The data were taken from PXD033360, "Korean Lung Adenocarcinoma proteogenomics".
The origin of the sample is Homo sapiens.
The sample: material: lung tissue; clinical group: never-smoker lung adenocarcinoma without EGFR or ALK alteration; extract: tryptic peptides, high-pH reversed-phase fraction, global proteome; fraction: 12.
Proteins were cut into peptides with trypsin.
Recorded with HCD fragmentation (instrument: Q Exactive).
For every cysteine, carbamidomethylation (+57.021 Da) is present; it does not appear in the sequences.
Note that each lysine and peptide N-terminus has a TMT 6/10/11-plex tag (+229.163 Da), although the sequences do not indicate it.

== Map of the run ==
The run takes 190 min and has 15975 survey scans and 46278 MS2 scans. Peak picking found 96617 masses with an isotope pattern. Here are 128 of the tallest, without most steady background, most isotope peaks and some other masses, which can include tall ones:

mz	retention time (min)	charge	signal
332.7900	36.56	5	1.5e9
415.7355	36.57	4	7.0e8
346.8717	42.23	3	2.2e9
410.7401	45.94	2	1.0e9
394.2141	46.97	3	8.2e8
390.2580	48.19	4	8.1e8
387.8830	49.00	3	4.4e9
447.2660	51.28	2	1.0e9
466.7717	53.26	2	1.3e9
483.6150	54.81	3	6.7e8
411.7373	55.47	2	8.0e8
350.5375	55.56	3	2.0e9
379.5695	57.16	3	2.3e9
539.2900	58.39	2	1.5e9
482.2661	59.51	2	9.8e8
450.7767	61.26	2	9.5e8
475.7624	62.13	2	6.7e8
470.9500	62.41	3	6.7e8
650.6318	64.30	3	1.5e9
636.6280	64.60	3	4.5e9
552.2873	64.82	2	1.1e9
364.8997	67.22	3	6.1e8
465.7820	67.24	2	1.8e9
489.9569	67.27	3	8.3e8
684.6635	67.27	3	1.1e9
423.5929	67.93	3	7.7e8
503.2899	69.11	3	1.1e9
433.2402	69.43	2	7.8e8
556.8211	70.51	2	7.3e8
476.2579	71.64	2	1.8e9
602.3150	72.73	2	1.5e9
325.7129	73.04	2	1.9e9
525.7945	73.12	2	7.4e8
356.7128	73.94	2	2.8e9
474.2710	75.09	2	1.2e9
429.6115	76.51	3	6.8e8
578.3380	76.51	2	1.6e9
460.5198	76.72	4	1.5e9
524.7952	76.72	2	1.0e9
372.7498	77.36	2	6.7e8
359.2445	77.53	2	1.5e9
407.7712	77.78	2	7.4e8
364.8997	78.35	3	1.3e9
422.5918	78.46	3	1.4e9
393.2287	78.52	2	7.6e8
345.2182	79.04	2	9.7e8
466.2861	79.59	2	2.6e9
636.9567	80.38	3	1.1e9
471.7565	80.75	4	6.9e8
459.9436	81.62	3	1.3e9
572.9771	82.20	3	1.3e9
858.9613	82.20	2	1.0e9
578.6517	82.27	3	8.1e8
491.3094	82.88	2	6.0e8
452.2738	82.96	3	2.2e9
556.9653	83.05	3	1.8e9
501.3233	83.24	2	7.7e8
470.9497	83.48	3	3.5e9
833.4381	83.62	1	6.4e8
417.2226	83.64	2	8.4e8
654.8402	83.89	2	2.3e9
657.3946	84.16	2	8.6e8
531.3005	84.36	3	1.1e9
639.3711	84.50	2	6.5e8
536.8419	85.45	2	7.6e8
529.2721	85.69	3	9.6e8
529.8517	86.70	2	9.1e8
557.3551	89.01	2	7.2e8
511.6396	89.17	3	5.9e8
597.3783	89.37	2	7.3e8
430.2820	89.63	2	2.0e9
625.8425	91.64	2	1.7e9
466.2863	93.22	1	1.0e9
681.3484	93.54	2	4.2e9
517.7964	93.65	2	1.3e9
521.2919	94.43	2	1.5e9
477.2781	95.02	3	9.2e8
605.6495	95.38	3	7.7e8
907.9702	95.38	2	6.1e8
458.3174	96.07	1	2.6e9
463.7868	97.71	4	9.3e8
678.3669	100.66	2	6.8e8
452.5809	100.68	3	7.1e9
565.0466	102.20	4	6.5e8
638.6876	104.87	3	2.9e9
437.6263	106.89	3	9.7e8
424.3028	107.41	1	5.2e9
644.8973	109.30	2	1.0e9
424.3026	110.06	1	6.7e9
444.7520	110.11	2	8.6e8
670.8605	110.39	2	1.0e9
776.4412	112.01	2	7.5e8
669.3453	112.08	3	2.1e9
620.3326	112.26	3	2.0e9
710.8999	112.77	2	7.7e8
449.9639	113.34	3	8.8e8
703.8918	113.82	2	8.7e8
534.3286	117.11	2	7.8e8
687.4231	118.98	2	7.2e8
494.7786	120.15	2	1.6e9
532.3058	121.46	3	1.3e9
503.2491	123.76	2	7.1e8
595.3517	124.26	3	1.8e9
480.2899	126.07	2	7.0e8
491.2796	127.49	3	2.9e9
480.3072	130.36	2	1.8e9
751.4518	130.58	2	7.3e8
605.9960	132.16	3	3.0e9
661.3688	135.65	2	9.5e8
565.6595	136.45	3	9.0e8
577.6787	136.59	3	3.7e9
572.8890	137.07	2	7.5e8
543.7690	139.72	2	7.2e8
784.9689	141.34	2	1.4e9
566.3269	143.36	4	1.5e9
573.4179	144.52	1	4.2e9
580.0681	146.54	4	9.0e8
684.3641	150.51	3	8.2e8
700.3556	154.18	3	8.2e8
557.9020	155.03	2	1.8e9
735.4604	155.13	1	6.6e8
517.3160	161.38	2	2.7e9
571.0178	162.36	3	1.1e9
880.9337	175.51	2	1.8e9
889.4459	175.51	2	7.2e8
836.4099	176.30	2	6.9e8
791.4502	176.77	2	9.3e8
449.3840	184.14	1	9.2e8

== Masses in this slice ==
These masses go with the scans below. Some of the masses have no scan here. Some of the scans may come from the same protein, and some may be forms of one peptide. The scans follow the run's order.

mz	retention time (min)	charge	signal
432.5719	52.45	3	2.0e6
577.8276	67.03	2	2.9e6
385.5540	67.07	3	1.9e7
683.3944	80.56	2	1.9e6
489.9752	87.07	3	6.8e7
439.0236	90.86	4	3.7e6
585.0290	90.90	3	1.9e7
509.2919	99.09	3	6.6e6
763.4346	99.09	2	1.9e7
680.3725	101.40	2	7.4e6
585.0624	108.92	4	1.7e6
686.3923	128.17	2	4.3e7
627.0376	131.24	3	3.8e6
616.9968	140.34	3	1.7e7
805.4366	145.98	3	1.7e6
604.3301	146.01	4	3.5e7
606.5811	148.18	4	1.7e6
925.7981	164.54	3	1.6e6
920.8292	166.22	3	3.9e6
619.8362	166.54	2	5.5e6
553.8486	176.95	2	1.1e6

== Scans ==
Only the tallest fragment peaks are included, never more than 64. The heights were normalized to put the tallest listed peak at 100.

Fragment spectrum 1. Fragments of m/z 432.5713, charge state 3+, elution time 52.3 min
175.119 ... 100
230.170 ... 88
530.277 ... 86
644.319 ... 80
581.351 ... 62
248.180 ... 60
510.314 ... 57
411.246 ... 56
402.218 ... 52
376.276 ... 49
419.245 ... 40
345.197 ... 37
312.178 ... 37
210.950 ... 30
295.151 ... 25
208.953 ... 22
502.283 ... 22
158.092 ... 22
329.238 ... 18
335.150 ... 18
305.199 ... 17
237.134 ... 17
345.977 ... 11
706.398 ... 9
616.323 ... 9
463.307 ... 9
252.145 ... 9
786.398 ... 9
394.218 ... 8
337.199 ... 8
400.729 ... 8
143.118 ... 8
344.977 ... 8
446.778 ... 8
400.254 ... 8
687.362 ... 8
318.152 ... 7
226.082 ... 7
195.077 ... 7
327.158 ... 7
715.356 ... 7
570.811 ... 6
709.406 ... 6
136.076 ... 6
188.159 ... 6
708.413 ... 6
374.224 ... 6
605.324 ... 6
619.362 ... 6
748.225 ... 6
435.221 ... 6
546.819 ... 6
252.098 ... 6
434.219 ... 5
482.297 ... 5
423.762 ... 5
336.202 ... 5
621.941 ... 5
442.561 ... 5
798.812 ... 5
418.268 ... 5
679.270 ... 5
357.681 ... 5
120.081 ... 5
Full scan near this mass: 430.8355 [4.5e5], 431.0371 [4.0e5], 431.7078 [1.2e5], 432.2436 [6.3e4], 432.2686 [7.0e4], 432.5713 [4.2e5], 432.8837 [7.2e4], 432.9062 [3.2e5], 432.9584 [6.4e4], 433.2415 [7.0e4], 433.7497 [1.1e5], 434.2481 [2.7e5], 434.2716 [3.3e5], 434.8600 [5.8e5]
Possible peptides:
* N(deam)GQNAAVVHR (prob. 0.99)
From: Torsin-1A-interacting protein 1 (TOR1AIP1, Q5JTV8)
Fragment annotation:
ion	m/z
y1	175.119
y2	312.178
y3	411.246
y4	510.314
y5	581.351
b1	345.197
b2	402.218
b3	530.277
b4	644.319
b5	715.356
b6	786.398
y1-NH3	158.092
y2-NH3	295.151
y3-NH3	394.218
a2	374.224
a3	502.283
a4	616.323
a5	687.362
int(VH)	237.134
int(VVH)	336.202
intact tag	230.170

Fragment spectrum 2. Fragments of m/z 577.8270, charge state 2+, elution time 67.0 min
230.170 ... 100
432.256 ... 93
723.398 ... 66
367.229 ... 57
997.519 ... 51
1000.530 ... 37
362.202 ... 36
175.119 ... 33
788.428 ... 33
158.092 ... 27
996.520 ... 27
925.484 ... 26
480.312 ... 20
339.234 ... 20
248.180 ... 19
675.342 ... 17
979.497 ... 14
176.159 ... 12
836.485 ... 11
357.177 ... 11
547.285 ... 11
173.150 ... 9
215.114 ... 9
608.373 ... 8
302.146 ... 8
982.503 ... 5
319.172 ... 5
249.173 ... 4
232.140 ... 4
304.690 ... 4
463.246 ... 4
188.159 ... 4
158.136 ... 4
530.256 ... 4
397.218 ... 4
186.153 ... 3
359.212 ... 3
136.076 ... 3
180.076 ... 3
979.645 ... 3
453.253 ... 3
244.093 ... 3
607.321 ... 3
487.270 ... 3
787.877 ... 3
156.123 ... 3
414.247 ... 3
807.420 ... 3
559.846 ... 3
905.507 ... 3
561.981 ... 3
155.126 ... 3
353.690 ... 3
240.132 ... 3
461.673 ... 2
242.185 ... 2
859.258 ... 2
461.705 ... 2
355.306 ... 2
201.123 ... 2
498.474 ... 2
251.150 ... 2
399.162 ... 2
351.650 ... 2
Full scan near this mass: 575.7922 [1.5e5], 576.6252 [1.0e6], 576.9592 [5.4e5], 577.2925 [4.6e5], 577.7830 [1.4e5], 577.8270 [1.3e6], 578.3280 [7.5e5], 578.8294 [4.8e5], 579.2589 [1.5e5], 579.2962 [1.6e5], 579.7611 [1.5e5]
Possible peptides:
* HLQDLSGR (prob. 0.99)
From: Alpha-2-macroglobulin receptor-associated protein (LRPAP1, P30533)
Fragment annotation:
ion	m/z
y1	175.119
y2	232.140
y3	319.172
y4	432.256
y5	547.285
y6	675.342
y7	788.428
b1	367.229
b2	480.312
b3	608.373
b4	723.398
b4++	362.202
b5	836.485
y1-NH3	158.092
y2-NH3	215.114
y3-NH3	302.146
y4-H2O	414.247
y5-NH3	530.256
b4-NH3++	353.690
b6-H2O	905.507
b6-H2O++	453.253
a1	339.234
int(LS)	201.123
int(QD)	244.093
int(LQD)	357.177
intact tag	230.170

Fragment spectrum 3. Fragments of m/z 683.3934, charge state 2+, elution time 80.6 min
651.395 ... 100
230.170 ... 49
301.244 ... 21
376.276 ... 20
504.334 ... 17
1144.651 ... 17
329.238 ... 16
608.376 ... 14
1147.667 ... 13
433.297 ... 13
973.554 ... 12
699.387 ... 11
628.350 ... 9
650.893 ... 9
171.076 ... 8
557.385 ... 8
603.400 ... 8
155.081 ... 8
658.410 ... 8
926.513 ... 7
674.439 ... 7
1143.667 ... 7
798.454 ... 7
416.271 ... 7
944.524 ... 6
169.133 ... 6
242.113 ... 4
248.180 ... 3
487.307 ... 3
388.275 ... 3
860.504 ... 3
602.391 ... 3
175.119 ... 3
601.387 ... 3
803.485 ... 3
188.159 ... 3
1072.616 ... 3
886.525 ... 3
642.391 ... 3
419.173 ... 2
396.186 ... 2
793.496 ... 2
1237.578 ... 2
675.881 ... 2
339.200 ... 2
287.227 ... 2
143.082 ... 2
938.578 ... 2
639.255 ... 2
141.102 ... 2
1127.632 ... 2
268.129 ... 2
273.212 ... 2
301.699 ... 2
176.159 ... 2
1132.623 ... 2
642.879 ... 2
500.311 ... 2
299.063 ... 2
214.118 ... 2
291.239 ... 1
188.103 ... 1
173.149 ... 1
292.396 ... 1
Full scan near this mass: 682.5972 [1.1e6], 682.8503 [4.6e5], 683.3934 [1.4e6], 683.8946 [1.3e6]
Possible peptides:
* VSM(ox)EAVQK (prob. 0.99)
From: Quinone oxidoreductase-like protein 1 (CRYZL1, O95825)
Fragment annotation:
ion	m/z
y1	376.276
y2	504.334
y3	603.400
y4	674.439
y5	803.485
b1	329.238
b2	416.271
y2-NH3	487.307
y6-CH4SO	886.525
y7-CH4SO	973.554
b4-CH4SO	628.350
b5-CH4SO	699.387
b6-CH4SO	798.454
b7-CH4SO	926.513
a1	301.244
a2	388.275
prec-CH4SO++	651.395
intact tag	230.170

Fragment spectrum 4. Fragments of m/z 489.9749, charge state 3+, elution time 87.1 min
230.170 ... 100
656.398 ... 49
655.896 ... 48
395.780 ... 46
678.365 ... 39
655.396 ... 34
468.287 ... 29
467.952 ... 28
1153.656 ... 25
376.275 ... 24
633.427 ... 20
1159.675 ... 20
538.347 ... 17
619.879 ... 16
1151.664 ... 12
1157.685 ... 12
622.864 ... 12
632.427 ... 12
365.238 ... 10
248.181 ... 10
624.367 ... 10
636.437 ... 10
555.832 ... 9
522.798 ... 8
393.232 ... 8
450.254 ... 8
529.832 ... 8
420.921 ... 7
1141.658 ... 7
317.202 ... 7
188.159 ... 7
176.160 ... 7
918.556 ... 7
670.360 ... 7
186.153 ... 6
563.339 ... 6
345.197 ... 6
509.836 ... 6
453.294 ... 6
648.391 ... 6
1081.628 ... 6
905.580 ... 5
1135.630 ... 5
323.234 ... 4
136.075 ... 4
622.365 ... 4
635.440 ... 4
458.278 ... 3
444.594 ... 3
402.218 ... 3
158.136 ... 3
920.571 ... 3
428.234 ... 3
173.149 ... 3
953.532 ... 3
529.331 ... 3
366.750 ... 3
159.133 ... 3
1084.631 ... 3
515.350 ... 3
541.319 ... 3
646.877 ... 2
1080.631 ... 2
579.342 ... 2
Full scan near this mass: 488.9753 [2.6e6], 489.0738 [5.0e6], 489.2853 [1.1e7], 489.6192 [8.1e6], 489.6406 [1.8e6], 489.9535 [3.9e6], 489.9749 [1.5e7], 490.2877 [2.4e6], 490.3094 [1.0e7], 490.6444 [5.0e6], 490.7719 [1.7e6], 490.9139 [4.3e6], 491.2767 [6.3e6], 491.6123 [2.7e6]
Possible peptides:
* YGLDGKK (prob. 0.98)
From: Alpha-2-macroglobulin receptor-associated protein (LRPAP1, P30533)
Fragment annotation:
ion	m/z
y1	376.275
y3++	395.780
y4	905.580
y4++	453.294
y5++	509.836
y6++	538.347
b1	393.232
b2	450.254
b3	563.339
b4	678.365
y6-NH3++	529.832
a1	365.238
imm. Y	136.075
intact tag	230.170

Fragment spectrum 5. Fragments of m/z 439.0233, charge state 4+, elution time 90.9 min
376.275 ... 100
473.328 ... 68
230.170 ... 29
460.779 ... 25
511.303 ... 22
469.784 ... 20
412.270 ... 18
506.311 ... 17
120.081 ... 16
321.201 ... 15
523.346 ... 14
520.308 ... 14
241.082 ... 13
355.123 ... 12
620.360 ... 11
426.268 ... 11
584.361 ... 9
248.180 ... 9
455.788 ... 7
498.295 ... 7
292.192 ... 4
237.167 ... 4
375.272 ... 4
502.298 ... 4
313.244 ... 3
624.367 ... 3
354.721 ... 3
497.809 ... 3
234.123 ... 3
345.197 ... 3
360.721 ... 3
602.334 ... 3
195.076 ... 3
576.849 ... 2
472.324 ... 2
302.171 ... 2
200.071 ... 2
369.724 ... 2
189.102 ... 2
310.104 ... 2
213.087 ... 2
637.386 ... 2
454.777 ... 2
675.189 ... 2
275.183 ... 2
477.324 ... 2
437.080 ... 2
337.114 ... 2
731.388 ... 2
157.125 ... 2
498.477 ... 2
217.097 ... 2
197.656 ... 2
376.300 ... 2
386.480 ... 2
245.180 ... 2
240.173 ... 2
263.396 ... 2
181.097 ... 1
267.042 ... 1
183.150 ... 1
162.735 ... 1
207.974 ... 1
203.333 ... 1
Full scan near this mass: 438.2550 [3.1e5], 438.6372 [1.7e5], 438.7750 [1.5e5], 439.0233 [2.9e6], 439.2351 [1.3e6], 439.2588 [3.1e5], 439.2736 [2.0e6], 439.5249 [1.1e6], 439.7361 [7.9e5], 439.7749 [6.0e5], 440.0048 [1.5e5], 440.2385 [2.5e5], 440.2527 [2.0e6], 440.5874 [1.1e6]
Possible peptides:
* RPASPISTIQPK (prob. 0.99)
From: Complement component C8 gamma chain (C8G, P07360)
Fragment annotation:
ion	m/z
y1	376.275
y2	473.328
y2++	237.167
b4++	321.201
b5++	369.724
b6++	426.268
b7++	469.784
b8++	520.308
b9++	576.849
y3-NH3	584.361
b4-NH3	624.367
b5-H2O++	360.721
b7-H2O++	460.779
b8-H2O++	511.303
int(IST)	302.171
intact tag	230.170

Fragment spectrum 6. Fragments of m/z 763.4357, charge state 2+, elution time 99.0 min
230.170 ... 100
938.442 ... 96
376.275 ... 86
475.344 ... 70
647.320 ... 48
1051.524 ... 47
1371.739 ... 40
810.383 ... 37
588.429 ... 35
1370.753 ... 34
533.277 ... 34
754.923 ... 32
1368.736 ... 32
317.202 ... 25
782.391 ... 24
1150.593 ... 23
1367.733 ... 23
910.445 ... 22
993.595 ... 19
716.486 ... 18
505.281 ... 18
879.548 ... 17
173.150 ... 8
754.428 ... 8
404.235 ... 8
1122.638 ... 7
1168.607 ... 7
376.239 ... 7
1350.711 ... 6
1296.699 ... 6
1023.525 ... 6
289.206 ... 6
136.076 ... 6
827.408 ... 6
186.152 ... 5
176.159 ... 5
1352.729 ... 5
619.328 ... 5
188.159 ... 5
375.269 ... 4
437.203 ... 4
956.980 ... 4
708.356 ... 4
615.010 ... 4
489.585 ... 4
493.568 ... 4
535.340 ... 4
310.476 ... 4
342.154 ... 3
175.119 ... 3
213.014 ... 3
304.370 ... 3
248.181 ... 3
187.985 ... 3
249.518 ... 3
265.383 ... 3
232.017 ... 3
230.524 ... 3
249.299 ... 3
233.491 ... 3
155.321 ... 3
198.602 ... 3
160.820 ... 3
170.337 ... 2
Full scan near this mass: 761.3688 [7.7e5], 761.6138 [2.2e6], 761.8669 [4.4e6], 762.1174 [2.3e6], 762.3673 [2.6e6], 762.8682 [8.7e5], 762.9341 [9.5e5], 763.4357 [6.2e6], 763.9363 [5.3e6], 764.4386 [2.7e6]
Possible peptides:
* SSENYQIVK (prob. 0.99)
From: Inositol 1,4,5-trisphosphate-gated calcium channel ITPR3 (ITPR3, Q14573)
Fragment annotation:
ion	m/z
y1	376.275
y2	475.344
y3	588.429
y4	716.486
y5	879.548
y6	993.595
y7	1122.638
b1	317.202
b2	404.235
b3	533.277
b4	647.320
b5	810.383
b6	938.442
b7	1051.524
b8	1150.593
a1	289.206
a2	376.239
a3	505.281
a4	619.328
a5	782.391
a6	910.445
a7	1023.525
prec-H2O++	754.428
prec-NH3++	754.923
imm. Y	136.076
intact tag	230.170

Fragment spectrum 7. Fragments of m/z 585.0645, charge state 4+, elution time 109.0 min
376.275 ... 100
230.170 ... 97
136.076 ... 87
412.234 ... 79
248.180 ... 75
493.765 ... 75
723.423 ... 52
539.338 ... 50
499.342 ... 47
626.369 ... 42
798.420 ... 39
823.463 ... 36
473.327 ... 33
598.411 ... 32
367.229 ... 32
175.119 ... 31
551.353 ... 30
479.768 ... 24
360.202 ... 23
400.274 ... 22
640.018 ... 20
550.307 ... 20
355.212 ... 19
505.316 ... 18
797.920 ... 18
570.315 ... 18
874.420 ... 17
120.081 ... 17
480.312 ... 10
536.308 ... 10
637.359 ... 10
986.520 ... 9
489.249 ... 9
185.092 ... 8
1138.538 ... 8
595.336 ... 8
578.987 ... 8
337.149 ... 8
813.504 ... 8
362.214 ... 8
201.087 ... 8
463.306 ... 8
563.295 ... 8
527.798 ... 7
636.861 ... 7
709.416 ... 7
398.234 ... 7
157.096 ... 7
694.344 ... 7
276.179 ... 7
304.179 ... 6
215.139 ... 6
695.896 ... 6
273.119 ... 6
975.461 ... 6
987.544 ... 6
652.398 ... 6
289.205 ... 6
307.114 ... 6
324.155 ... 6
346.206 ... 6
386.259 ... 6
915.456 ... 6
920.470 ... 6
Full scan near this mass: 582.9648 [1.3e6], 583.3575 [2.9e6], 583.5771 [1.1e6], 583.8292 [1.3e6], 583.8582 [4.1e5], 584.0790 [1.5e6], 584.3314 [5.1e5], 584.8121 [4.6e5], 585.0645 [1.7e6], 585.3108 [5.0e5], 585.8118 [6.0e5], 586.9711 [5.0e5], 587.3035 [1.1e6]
Possible peptides:
* HLATGNYLAAEENPSYK with an M+1 precursor (prob. 0.99)
From: Inositol 1,4,5-trisphosphate-gated calcium channel ITPR3 (ITPR3, Q14573)
Fragment annotation:
ion	m/z
y1	376.275
y2	539.338
y3	626.369
y4	723.423
y4++	362.214
b1	367.229
b2	480.312
b3	551.353
b3++	276.179
b4	652.398
b5	709.416
b5++	355.212
b6	823.463
b6++	412.234
b7	986.520
b7++	493.765
b8++	550.307
b5-H2O++	346.206
int(PS-CO)	157.096
int(PS)	185.092
int(AE)	201.087
int(TGN)	273.119
imm. Y	136.076
intact tag	230.170

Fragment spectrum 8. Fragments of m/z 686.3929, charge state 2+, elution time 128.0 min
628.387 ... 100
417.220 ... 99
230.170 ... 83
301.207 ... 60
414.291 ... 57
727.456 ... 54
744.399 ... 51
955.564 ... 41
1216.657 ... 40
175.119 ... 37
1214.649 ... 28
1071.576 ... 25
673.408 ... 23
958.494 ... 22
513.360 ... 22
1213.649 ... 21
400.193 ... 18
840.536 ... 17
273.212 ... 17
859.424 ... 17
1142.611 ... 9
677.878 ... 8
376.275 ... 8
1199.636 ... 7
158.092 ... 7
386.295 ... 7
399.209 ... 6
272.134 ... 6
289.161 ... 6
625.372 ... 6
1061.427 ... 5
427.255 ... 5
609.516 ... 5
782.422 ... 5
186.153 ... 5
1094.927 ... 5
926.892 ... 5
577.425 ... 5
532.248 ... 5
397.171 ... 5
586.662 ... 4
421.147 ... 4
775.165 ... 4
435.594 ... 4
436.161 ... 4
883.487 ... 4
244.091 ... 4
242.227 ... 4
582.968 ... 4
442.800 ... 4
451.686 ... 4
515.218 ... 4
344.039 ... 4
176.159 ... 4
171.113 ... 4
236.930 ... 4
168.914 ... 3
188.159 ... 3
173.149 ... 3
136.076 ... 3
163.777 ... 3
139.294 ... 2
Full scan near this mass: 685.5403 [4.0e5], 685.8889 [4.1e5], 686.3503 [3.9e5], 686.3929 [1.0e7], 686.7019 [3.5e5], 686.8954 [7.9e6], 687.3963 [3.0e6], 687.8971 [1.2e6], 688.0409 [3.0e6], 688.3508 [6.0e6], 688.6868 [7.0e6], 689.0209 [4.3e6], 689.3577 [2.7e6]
Possible peptides:
* AIVDVIDQNR (prob. 0.99)
From: Large ribosomal subunit protein eL14 (RPL14, P50914)
Fragment annotation:
ion	m/z
y1	175.119
y2	289.161
y3	417.220
y4	532.248
y6	744.399
y7	859.424
y8	958.494
y9	1071.576
b1	301.207
b2	414.291
b3	513.360
b4	628.387
b5	727.456
b6	840.536
b7	955.564
y1-NH3	158.092
y2-NH3	272.134
y3-H2O	399.209
y3-NH3	400.193
y4-NH3	515.218
a1	273.212
a2	386.295
prec-NH3++	677.878
int(DQ)	244.091
int(IVDV)	427.255
intact tag	230.170

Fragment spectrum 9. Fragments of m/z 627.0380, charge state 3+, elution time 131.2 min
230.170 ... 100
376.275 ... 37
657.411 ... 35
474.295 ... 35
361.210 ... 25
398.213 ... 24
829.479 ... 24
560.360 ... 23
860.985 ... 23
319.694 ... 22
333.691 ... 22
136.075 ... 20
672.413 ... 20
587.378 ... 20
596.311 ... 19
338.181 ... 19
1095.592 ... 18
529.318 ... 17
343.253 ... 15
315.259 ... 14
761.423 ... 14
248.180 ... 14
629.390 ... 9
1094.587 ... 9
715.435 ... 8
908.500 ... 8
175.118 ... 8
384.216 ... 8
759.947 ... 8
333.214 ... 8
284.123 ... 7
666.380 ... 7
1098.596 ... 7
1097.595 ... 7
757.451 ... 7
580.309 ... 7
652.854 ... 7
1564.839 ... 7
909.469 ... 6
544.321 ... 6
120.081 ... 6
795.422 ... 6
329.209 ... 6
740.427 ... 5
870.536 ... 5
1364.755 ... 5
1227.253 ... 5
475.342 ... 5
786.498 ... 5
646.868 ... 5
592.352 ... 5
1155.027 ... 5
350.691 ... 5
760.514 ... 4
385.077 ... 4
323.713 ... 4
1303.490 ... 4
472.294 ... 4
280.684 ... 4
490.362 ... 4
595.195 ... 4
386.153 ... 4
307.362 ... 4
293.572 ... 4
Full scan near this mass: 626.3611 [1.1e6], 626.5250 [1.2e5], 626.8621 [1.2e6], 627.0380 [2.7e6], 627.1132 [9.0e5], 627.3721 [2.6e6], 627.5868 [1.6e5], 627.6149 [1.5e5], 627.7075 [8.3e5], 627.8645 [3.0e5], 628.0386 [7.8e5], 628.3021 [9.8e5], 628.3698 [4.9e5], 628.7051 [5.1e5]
Possible peptides:
* MLLQNYLQNRK (prob. 0.99)
From: Inositol 1,4,5-trisphosphate-gated calcium channel ITPR3 (ITPR3, Q14573)
Fragment annotation:
ion	m/z
y1	376.275
y3++	323.713
y8++	646.868
y10++	759.947
b1	361.210
b2	474.295
b3	587.378
b4	715.435
b5	829.479
y3-NH3	629.390
y4-NH3	757.451
y5-NH3	870.536
a1	333.214
imm. Y	136.075
intact tag	230.170

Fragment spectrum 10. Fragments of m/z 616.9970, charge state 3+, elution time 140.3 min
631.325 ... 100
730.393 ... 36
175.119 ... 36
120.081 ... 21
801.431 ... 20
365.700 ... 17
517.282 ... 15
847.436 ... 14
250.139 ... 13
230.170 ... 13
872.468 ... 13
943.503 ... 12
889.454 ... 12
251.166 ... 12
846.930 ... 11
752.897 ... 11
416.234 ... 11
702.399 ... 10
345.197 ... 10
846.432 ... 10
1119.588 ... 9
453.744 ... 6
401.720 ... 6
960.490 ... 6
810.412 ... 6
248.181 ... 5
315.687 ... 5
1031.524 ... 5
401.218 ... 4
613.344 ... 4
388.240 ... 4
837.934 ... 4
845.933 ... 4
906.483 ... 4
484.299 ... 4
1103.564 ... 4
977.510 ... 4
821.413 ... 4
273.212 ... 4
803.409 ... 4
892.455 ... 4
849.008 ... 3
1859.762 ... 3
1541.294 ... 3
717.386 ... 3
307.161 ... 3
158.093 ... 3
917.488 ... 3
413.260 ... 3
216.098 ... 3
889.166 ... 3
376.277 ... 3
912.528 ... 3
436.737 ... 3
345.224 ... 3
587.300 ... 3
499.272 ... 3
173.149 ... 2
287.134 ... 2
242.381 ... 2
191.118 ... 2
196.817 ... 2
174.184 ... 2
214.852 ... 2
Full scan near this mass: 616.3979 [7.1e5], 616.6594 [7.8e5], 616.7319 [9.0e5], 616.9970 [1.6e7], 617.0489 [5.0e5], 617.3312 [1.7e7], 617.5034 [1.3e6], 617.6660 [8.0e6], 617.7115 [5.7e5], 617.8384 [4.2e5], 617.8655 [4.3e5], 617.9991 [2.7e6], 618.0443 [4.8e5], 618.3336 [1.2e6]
Possible peptides:
* DATNVAAAFEEAVRR (prob. 0.99)
From: Ras-related protein Rab-9A (RAB9A, P51151)
Fragment annotation:
ion	m/z
y1	175.119
y4++	251.166
y5++	315.687
y7	906.483
y7++	453.744
y8	977.510
y10	1119.588
y14++	752.897
b1	345.197
b2	416.234
b3	517.282
b4	631.325
b5	730.393
b6	801.431
b7	872.468
b8	943.503
b14++	837.934
y1-NH3	158.093
y3-NH3	413.260
y4-NH3	484.299
y5-NH3	613.344
y7-NH3	889.454
y8-NH3	960.490
y9-NH3	1031.524
b3-H2O	499.272
a2	388.240
a5	702.399
int(TN)	216.098
int(ATN)	287.134
imm. F	120.081
intact tag	230.170

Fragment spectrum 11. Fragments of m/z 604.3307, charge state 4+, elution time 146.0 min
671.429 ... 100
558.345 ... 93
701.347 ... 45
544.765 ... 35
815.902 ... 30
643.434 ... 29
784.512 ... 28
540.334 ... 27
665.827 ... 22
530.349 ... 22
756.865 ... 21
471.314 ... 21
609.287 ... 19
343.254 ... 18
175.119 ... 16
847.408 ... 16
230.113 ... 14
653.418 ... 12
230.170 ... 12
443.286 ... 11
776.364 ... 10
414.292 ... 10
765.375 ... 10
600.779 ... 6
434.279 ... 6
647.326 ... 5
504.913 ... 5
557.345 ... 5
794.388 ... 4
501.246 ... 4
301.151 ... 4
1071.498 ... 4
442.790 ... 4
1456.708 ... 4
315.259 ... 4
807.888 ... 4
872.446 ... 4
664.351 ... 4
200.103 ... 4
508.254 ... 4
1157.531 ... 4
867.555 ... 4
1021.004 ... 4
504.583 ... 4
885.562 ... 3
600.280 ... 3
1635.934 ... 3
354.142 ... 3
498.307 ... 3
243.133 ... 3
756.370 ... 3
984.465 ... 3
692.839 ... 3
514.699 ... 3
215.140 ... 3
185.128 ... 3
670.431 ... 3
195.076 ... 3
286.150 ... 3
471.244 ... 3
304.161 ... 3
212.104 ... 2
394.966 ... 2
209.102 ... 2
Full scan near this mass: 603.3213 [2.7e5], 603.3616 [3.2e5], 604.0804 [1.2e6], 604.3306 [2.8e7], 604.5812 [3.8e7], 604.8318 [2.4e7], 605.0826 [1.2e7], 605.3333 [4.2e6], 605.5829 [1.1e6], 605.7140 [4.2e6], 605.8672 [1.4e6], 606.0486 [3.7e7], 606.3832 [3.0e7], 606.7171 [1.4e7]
Possible peptides:
* LAGSLLTQALESHAEGFRER (prob. 0.99)
From: Mannosyl-oligosaccharide glucosidase (MOGS, Q13724)
Fragment annotation:
ion	m/z
y1	175.119
y2	304.161
y5	664.351
y8++	501.246
y9++	544.765
y10++	609.287
y11++	665.827
y12++	701.347
y13++	765.375
y14++	815.902
y15++	872.446
b1	343.254
b2	414.292
b3	471.314
b4	558.345
b5	671.429
b6	784.512
b7	885.562
y2-H2O	286.150
y5-NH3	647.326
y6-NH3	776.364
y7-NH3	847.408
y8-NH3	984.465
y9-NH3	1071.498
y10-H2O++	600.280
y10-NH3++	600.779
y12-NH3++	692.839
y13-H2O++	756.370
y13-NH3++	756.865
b4-H2O	540.334
b5-H2O	653.418
b7-H2O	867.555
a1	315.259
a4	530.349
a5	643.434
int(AL)	185.128
int(QA)	200.103
int(HA)	209.102
int(TQ-H2O)	212.104
int(LT)	215.140
int(TQ)	230.113
int(LE)	243.133
int(TQA)	301.151
int(ESH)	354.142
intact tag	230.170

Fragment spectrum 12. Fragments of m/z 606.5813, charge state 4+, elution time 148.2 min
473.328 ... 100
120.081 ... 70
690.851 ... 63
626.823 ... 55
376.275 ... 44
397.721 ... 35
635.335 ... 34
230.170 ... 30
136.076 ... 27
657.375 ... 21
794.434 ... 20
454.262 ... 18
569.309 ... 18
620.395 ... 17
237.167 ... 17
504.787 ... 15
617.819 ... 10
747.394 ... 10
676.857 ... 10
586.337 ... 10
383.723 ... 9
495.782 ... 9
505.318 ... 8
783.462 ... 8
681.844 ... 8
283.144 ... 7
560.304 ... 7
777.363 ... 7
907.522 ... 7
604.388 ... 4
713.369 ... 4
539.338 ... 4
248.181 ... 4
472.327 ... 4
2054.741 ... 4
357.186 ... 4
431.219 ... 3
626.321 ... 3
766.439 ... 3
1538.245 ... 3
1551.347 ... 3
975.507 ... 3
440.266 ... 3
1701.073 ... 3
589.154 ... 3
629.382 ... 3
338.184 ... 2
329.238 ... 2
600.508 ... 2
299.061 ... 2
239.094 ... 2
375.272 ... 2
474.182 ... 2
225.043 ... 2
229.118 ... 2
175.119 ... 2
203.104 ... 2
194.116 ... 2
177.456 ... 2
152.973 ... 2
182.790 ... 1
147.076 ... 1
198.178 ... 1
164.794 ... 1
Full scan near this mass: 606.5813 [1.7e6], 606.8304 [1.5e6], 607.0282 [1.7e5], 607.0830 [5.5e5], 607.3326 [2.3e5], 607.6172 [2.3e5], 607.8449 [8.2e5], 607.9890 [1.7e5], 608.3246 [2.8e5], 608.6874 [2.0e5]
Possible peptides:
* VQEAHLTEDQIFYFPK (prob. 0.99)
From: Complement component C8 gamma chain (C8G, P07360)
Fragment annotation:
ion	m/z
y1	376.275
y2	473.328
y2++	237.167
y3	620.395
y4	783.462
b1	329.238
b3	586.337
b4	657.375
b5	794.434
b5++	397.721
b6	907.522
b6++	454.262
b7++	504.787
b8++	569.309
b9++	626.823
b10++	690.851
b11++	747.394
y4-NH3	766.439
y4-NH3++	383.723
y8-NH3++	635.335
b2-NH3	440.266
b7-H2O++	495.782
b8-H2O++	560.304
b9-H2O++	617.819
b10-H2O++	681.844
a4	629.382
int(TEDQ)	474.182
imm. F	120.081
imm. Y	136.076
intact tag	230.170

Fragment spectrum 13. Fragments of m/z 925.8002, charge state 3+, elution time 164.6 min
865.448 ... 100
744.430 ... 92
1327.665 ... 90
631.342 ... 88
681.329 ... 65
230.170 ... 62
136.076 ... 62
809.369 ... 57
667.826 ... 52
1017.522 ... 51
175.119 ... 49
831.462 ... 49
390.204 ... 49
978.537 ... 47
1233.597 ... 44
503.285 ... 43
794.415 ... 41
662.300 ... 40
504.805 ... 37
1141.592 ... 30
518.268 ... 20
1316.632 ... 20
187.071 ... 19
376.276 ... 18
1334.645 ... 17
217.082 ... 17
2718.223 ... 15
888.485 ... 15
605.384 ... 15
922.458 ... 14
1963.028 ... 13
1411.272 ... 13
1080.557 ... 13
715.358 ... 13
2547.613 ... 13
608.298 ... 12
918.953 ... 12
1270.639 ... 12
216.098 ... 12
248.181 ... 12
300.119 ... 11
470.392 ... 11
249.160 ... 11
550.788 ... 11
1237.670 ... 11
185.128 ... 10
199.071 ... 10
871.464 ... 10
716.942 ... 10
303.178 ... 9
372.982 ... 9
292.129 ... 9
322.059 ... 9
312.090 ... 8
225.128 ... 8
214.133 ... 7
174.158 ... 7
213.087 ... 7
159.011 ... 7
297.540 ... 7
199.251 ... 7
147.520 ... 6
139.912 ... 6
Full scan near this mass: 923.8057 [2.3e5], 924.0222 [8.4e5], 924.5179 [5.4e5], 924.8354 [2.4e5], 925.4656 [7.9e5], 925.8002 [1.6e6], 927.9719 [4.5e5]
Possible peptides:
* CIQLSGETDTIGEYIALYQSQR with an M+1 precursor (prob. 0.99)
From: Golgin subfamily A member 2 (GOLGA2, Q08379)
Fragment annotation:
ion	m/z
y1	175.119
y2	303.178
y4	518.268
y5	681.329
y6	794.415
y7	865.448
y8	978.537
y9	1141.592
y10	1270.639
y11	1327.665
y19+++	715.358
b1	390.204
b2	503.285
b3	631.342
b4	744.430
b5	831.462
b6	888.485
b7	1017.522
b9	1233.597
b10	1334.645
b10-H2O	1316.632
int(IA)	185.128
int(GE)	187.071
int(TD-H2O)	199.071
int(QS)	216.098
int(TD)	217.082
int(YQ)	292.129
imm. Y	136.076
intact tag	230.170

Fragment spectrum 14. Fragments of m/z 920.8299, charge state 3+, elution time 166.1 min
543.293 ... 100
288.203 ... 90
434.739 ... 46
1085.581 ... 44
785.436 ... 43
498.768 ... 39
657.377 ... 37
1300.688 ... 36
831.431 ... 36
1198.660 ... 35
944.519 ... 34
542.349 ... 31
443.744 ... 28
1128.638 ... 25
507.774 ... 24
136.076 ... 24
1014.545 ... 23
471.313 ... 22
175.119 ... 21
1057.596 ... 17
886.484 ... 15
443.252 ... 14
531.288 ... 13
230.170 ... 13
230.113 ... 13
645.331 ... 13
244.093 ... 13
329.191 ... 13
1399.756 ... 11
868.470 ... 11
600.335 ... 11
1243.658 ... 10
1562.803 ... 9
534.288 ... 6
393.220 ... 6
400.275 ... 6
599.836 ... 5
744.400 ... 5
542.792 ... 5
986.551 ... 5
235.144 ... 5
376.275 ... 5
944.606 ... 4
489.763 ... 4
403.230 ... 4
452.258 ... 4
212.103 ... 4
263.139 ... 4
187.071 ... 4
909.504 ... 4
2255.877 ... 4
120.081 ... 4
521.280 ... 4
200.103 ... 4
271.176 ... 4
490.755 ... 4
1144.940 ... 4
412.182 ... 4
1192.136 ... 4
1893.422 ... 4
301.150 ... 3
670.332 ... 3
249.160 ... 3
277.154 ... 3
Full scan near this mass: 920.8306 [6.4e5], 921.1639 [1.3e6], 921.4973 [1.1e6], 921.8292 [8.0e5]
Possible peptides:
* GLAADQTQALYVGDAILSVNGADLR (prob. 0.99)
From: Beta-1-syntrophin (SNTB1, Q13884)
Fragment annotation:
ion	m/z
y1	175.119
y2	288.203
y3	403.230
y5	531.288
y6	645.331
y7	744.400
y8	831.431
y9	944.519
y10	1057.596
y11	1128.638
y12	1243.658
y13	1300.688
y14	1399.756
y15	1562.803
b2	400.275
b3	471.313
b4	542.349
b5	657.377
b6	785.436
b7	886.484
b8	1014.545
b9	1085.581
b10	1198.660
y2-NH3	271.176
b7-H2O	868.470
a8	986.551
int(AD)	187.071
int(QA)	200.103
int(QT-H2O)	212.103
int(QT)	230.113
int(YV-CO)	235.144
int(DQ)	244.093
int(LY-CO)	249.160
int(YV)	263.139
int(LY)	277.154
int(TQA)	301.150
imm. Y	136.076
intact tag	230.170

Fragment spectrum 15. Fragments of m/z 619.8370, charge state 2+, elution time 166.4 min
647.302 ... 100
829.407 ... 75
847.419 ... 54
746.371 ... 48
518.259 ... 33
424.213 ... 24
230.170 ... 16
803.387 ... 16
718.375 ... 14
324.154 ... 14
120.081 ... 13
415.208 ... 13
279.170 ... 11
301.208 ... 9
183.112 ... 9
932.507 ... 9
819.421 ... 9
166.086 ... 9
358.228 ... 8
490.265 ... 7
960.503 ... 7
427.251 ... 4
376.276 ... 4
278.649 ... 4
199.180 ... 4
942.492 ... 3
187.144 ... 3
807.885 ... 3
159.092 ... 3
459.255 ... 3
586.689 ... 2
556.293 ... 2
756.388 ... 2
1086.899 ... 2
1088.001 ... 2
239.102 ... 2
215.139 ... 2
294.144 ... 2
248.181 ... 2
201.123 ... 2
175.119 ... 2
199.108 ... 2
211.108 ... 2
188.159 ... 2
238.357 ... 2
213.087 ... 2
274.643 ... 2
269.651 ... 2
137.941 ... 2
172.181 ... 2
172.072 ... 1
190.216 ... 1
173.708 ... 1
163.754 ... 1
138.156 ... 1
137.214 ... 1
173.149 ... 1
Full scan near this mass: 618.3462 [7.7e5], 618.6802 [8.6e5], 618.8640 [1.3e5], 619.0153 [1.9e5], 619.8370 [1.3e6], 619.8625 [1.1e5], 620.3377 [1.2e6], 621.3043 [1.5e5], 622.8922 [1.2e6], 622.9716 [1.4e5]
Possible peptides:
* AGCEVTILF (prob. 0.99)
From: Tyrosine--tRNA ligase, cytoplasmic (YARS1, P54577)
Fragment annotation:
ion	m/z
y1	166.086
y2	279.170
b1	301.208
b2	358.228
b3	518.259
b4	647.302
b5	746.371
b6	847.419
b7	960.503
b6-H2O	829.407
b7-H2O	942.492
a3	490.265
a5	718.375
a6	819.421
a7	932.507
int(VT-H2O)	183.112
int(TI-CO)	187.144
int(VT)	201.123
int(TI)	215.139
imm. F	120.081
intact tag	230.170

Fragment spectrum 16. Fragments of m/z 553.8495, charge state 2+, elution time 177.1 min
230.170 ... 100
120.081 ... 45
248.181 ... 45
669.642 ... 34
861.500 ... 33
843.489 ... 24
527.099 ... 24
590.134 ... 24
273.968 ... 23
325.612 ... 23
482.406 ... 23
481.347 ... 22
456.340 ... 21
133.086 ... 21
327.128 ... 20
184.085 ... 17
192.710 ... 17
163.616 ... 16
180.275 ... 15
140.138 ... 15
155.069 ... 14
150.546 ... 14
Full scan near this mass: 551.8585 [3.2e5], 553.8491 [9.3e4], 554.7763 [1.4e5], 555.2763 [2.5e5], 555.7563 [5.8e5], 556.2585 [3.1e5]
Possible peptides: not identified

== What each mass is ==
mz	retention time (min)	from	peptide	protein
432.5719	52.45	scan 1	N(deam)GQNAAVVHR	TOR1AIP1
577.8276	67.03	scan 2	HLQDLSGR	LRPAP1
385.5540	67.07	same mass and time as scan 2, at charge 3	HLQDLSGR	LRPAP1
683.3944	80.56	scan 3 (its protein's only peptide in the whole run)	VSM(ox)EAVQK	CRYZL1 (rests on one peptide)
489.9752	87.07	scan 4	YGLDGKK	LRPAP1
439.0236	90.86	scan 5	RPASPISTIQPK	C8G
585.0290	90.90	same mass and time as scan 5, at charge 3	RPASPISTIQPK	C8G
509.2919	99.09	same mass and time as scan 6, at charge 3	SSENYQIVK	ITPR3
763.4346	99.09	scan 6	SSENYQIVK	ITPR3
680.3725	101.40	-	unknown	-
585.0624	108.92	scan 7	HLATGNYLAAEENPSYK with an M+1 precursor	ITPR3
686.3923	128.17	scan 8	AIVDVIDQNR	RPL14
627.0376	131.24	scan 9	MLLQNYLQNRK	ITPR3
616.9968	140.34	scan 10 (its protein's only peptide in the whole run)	DATNVAAAFEEAVRR	RAB9A (rests on one peptide)
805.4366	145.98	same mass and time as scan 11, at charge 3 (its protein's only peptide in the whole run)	LAGSLLTQALESHAEGFRER	MOGS (rests on one peptide)
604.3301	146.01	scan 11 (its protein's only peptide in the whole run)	LAGSLLTQALESHAEGFRER	MOGS (rests on one peptide)
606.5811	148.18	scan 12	VQEAHLTEDQIFYFPK	C8G
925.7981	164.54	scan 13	CIQLSGETDTIGEYIALYQSQR with an M+1 precursor	GOLGA2
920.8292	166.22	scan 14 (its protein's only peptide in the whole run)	GLAADQTQALYVGDAILSVNGADLR	SNTB1 (rests on one peptide)
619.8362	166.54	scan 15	AGCEVTILF	YARS1
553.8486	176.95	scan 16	unknown	-

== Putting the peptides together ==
- Scans 2 and 4: 2 peptides of Alpha-2-macroglobulin receptor-associated protein (LRPAP1, P30533). These scans cover residues 122-128 and 341-348 of its 357 residues.
- Scans 5 and 12: 2 peptides of Complement component C8 gamma chain (C8G, P07360). These scans cover residues 28-39 and 169-184 of its 202 residues.
- Scans 6, 7 and 9: 3 peptides of Inositol 1,4,5-trisphosphate-gated calcium channel ITPR3 (ITPR3, Q14573). These scans cover residues 308-324, 1165-1173 and 1689-1699 of its 2671 residues.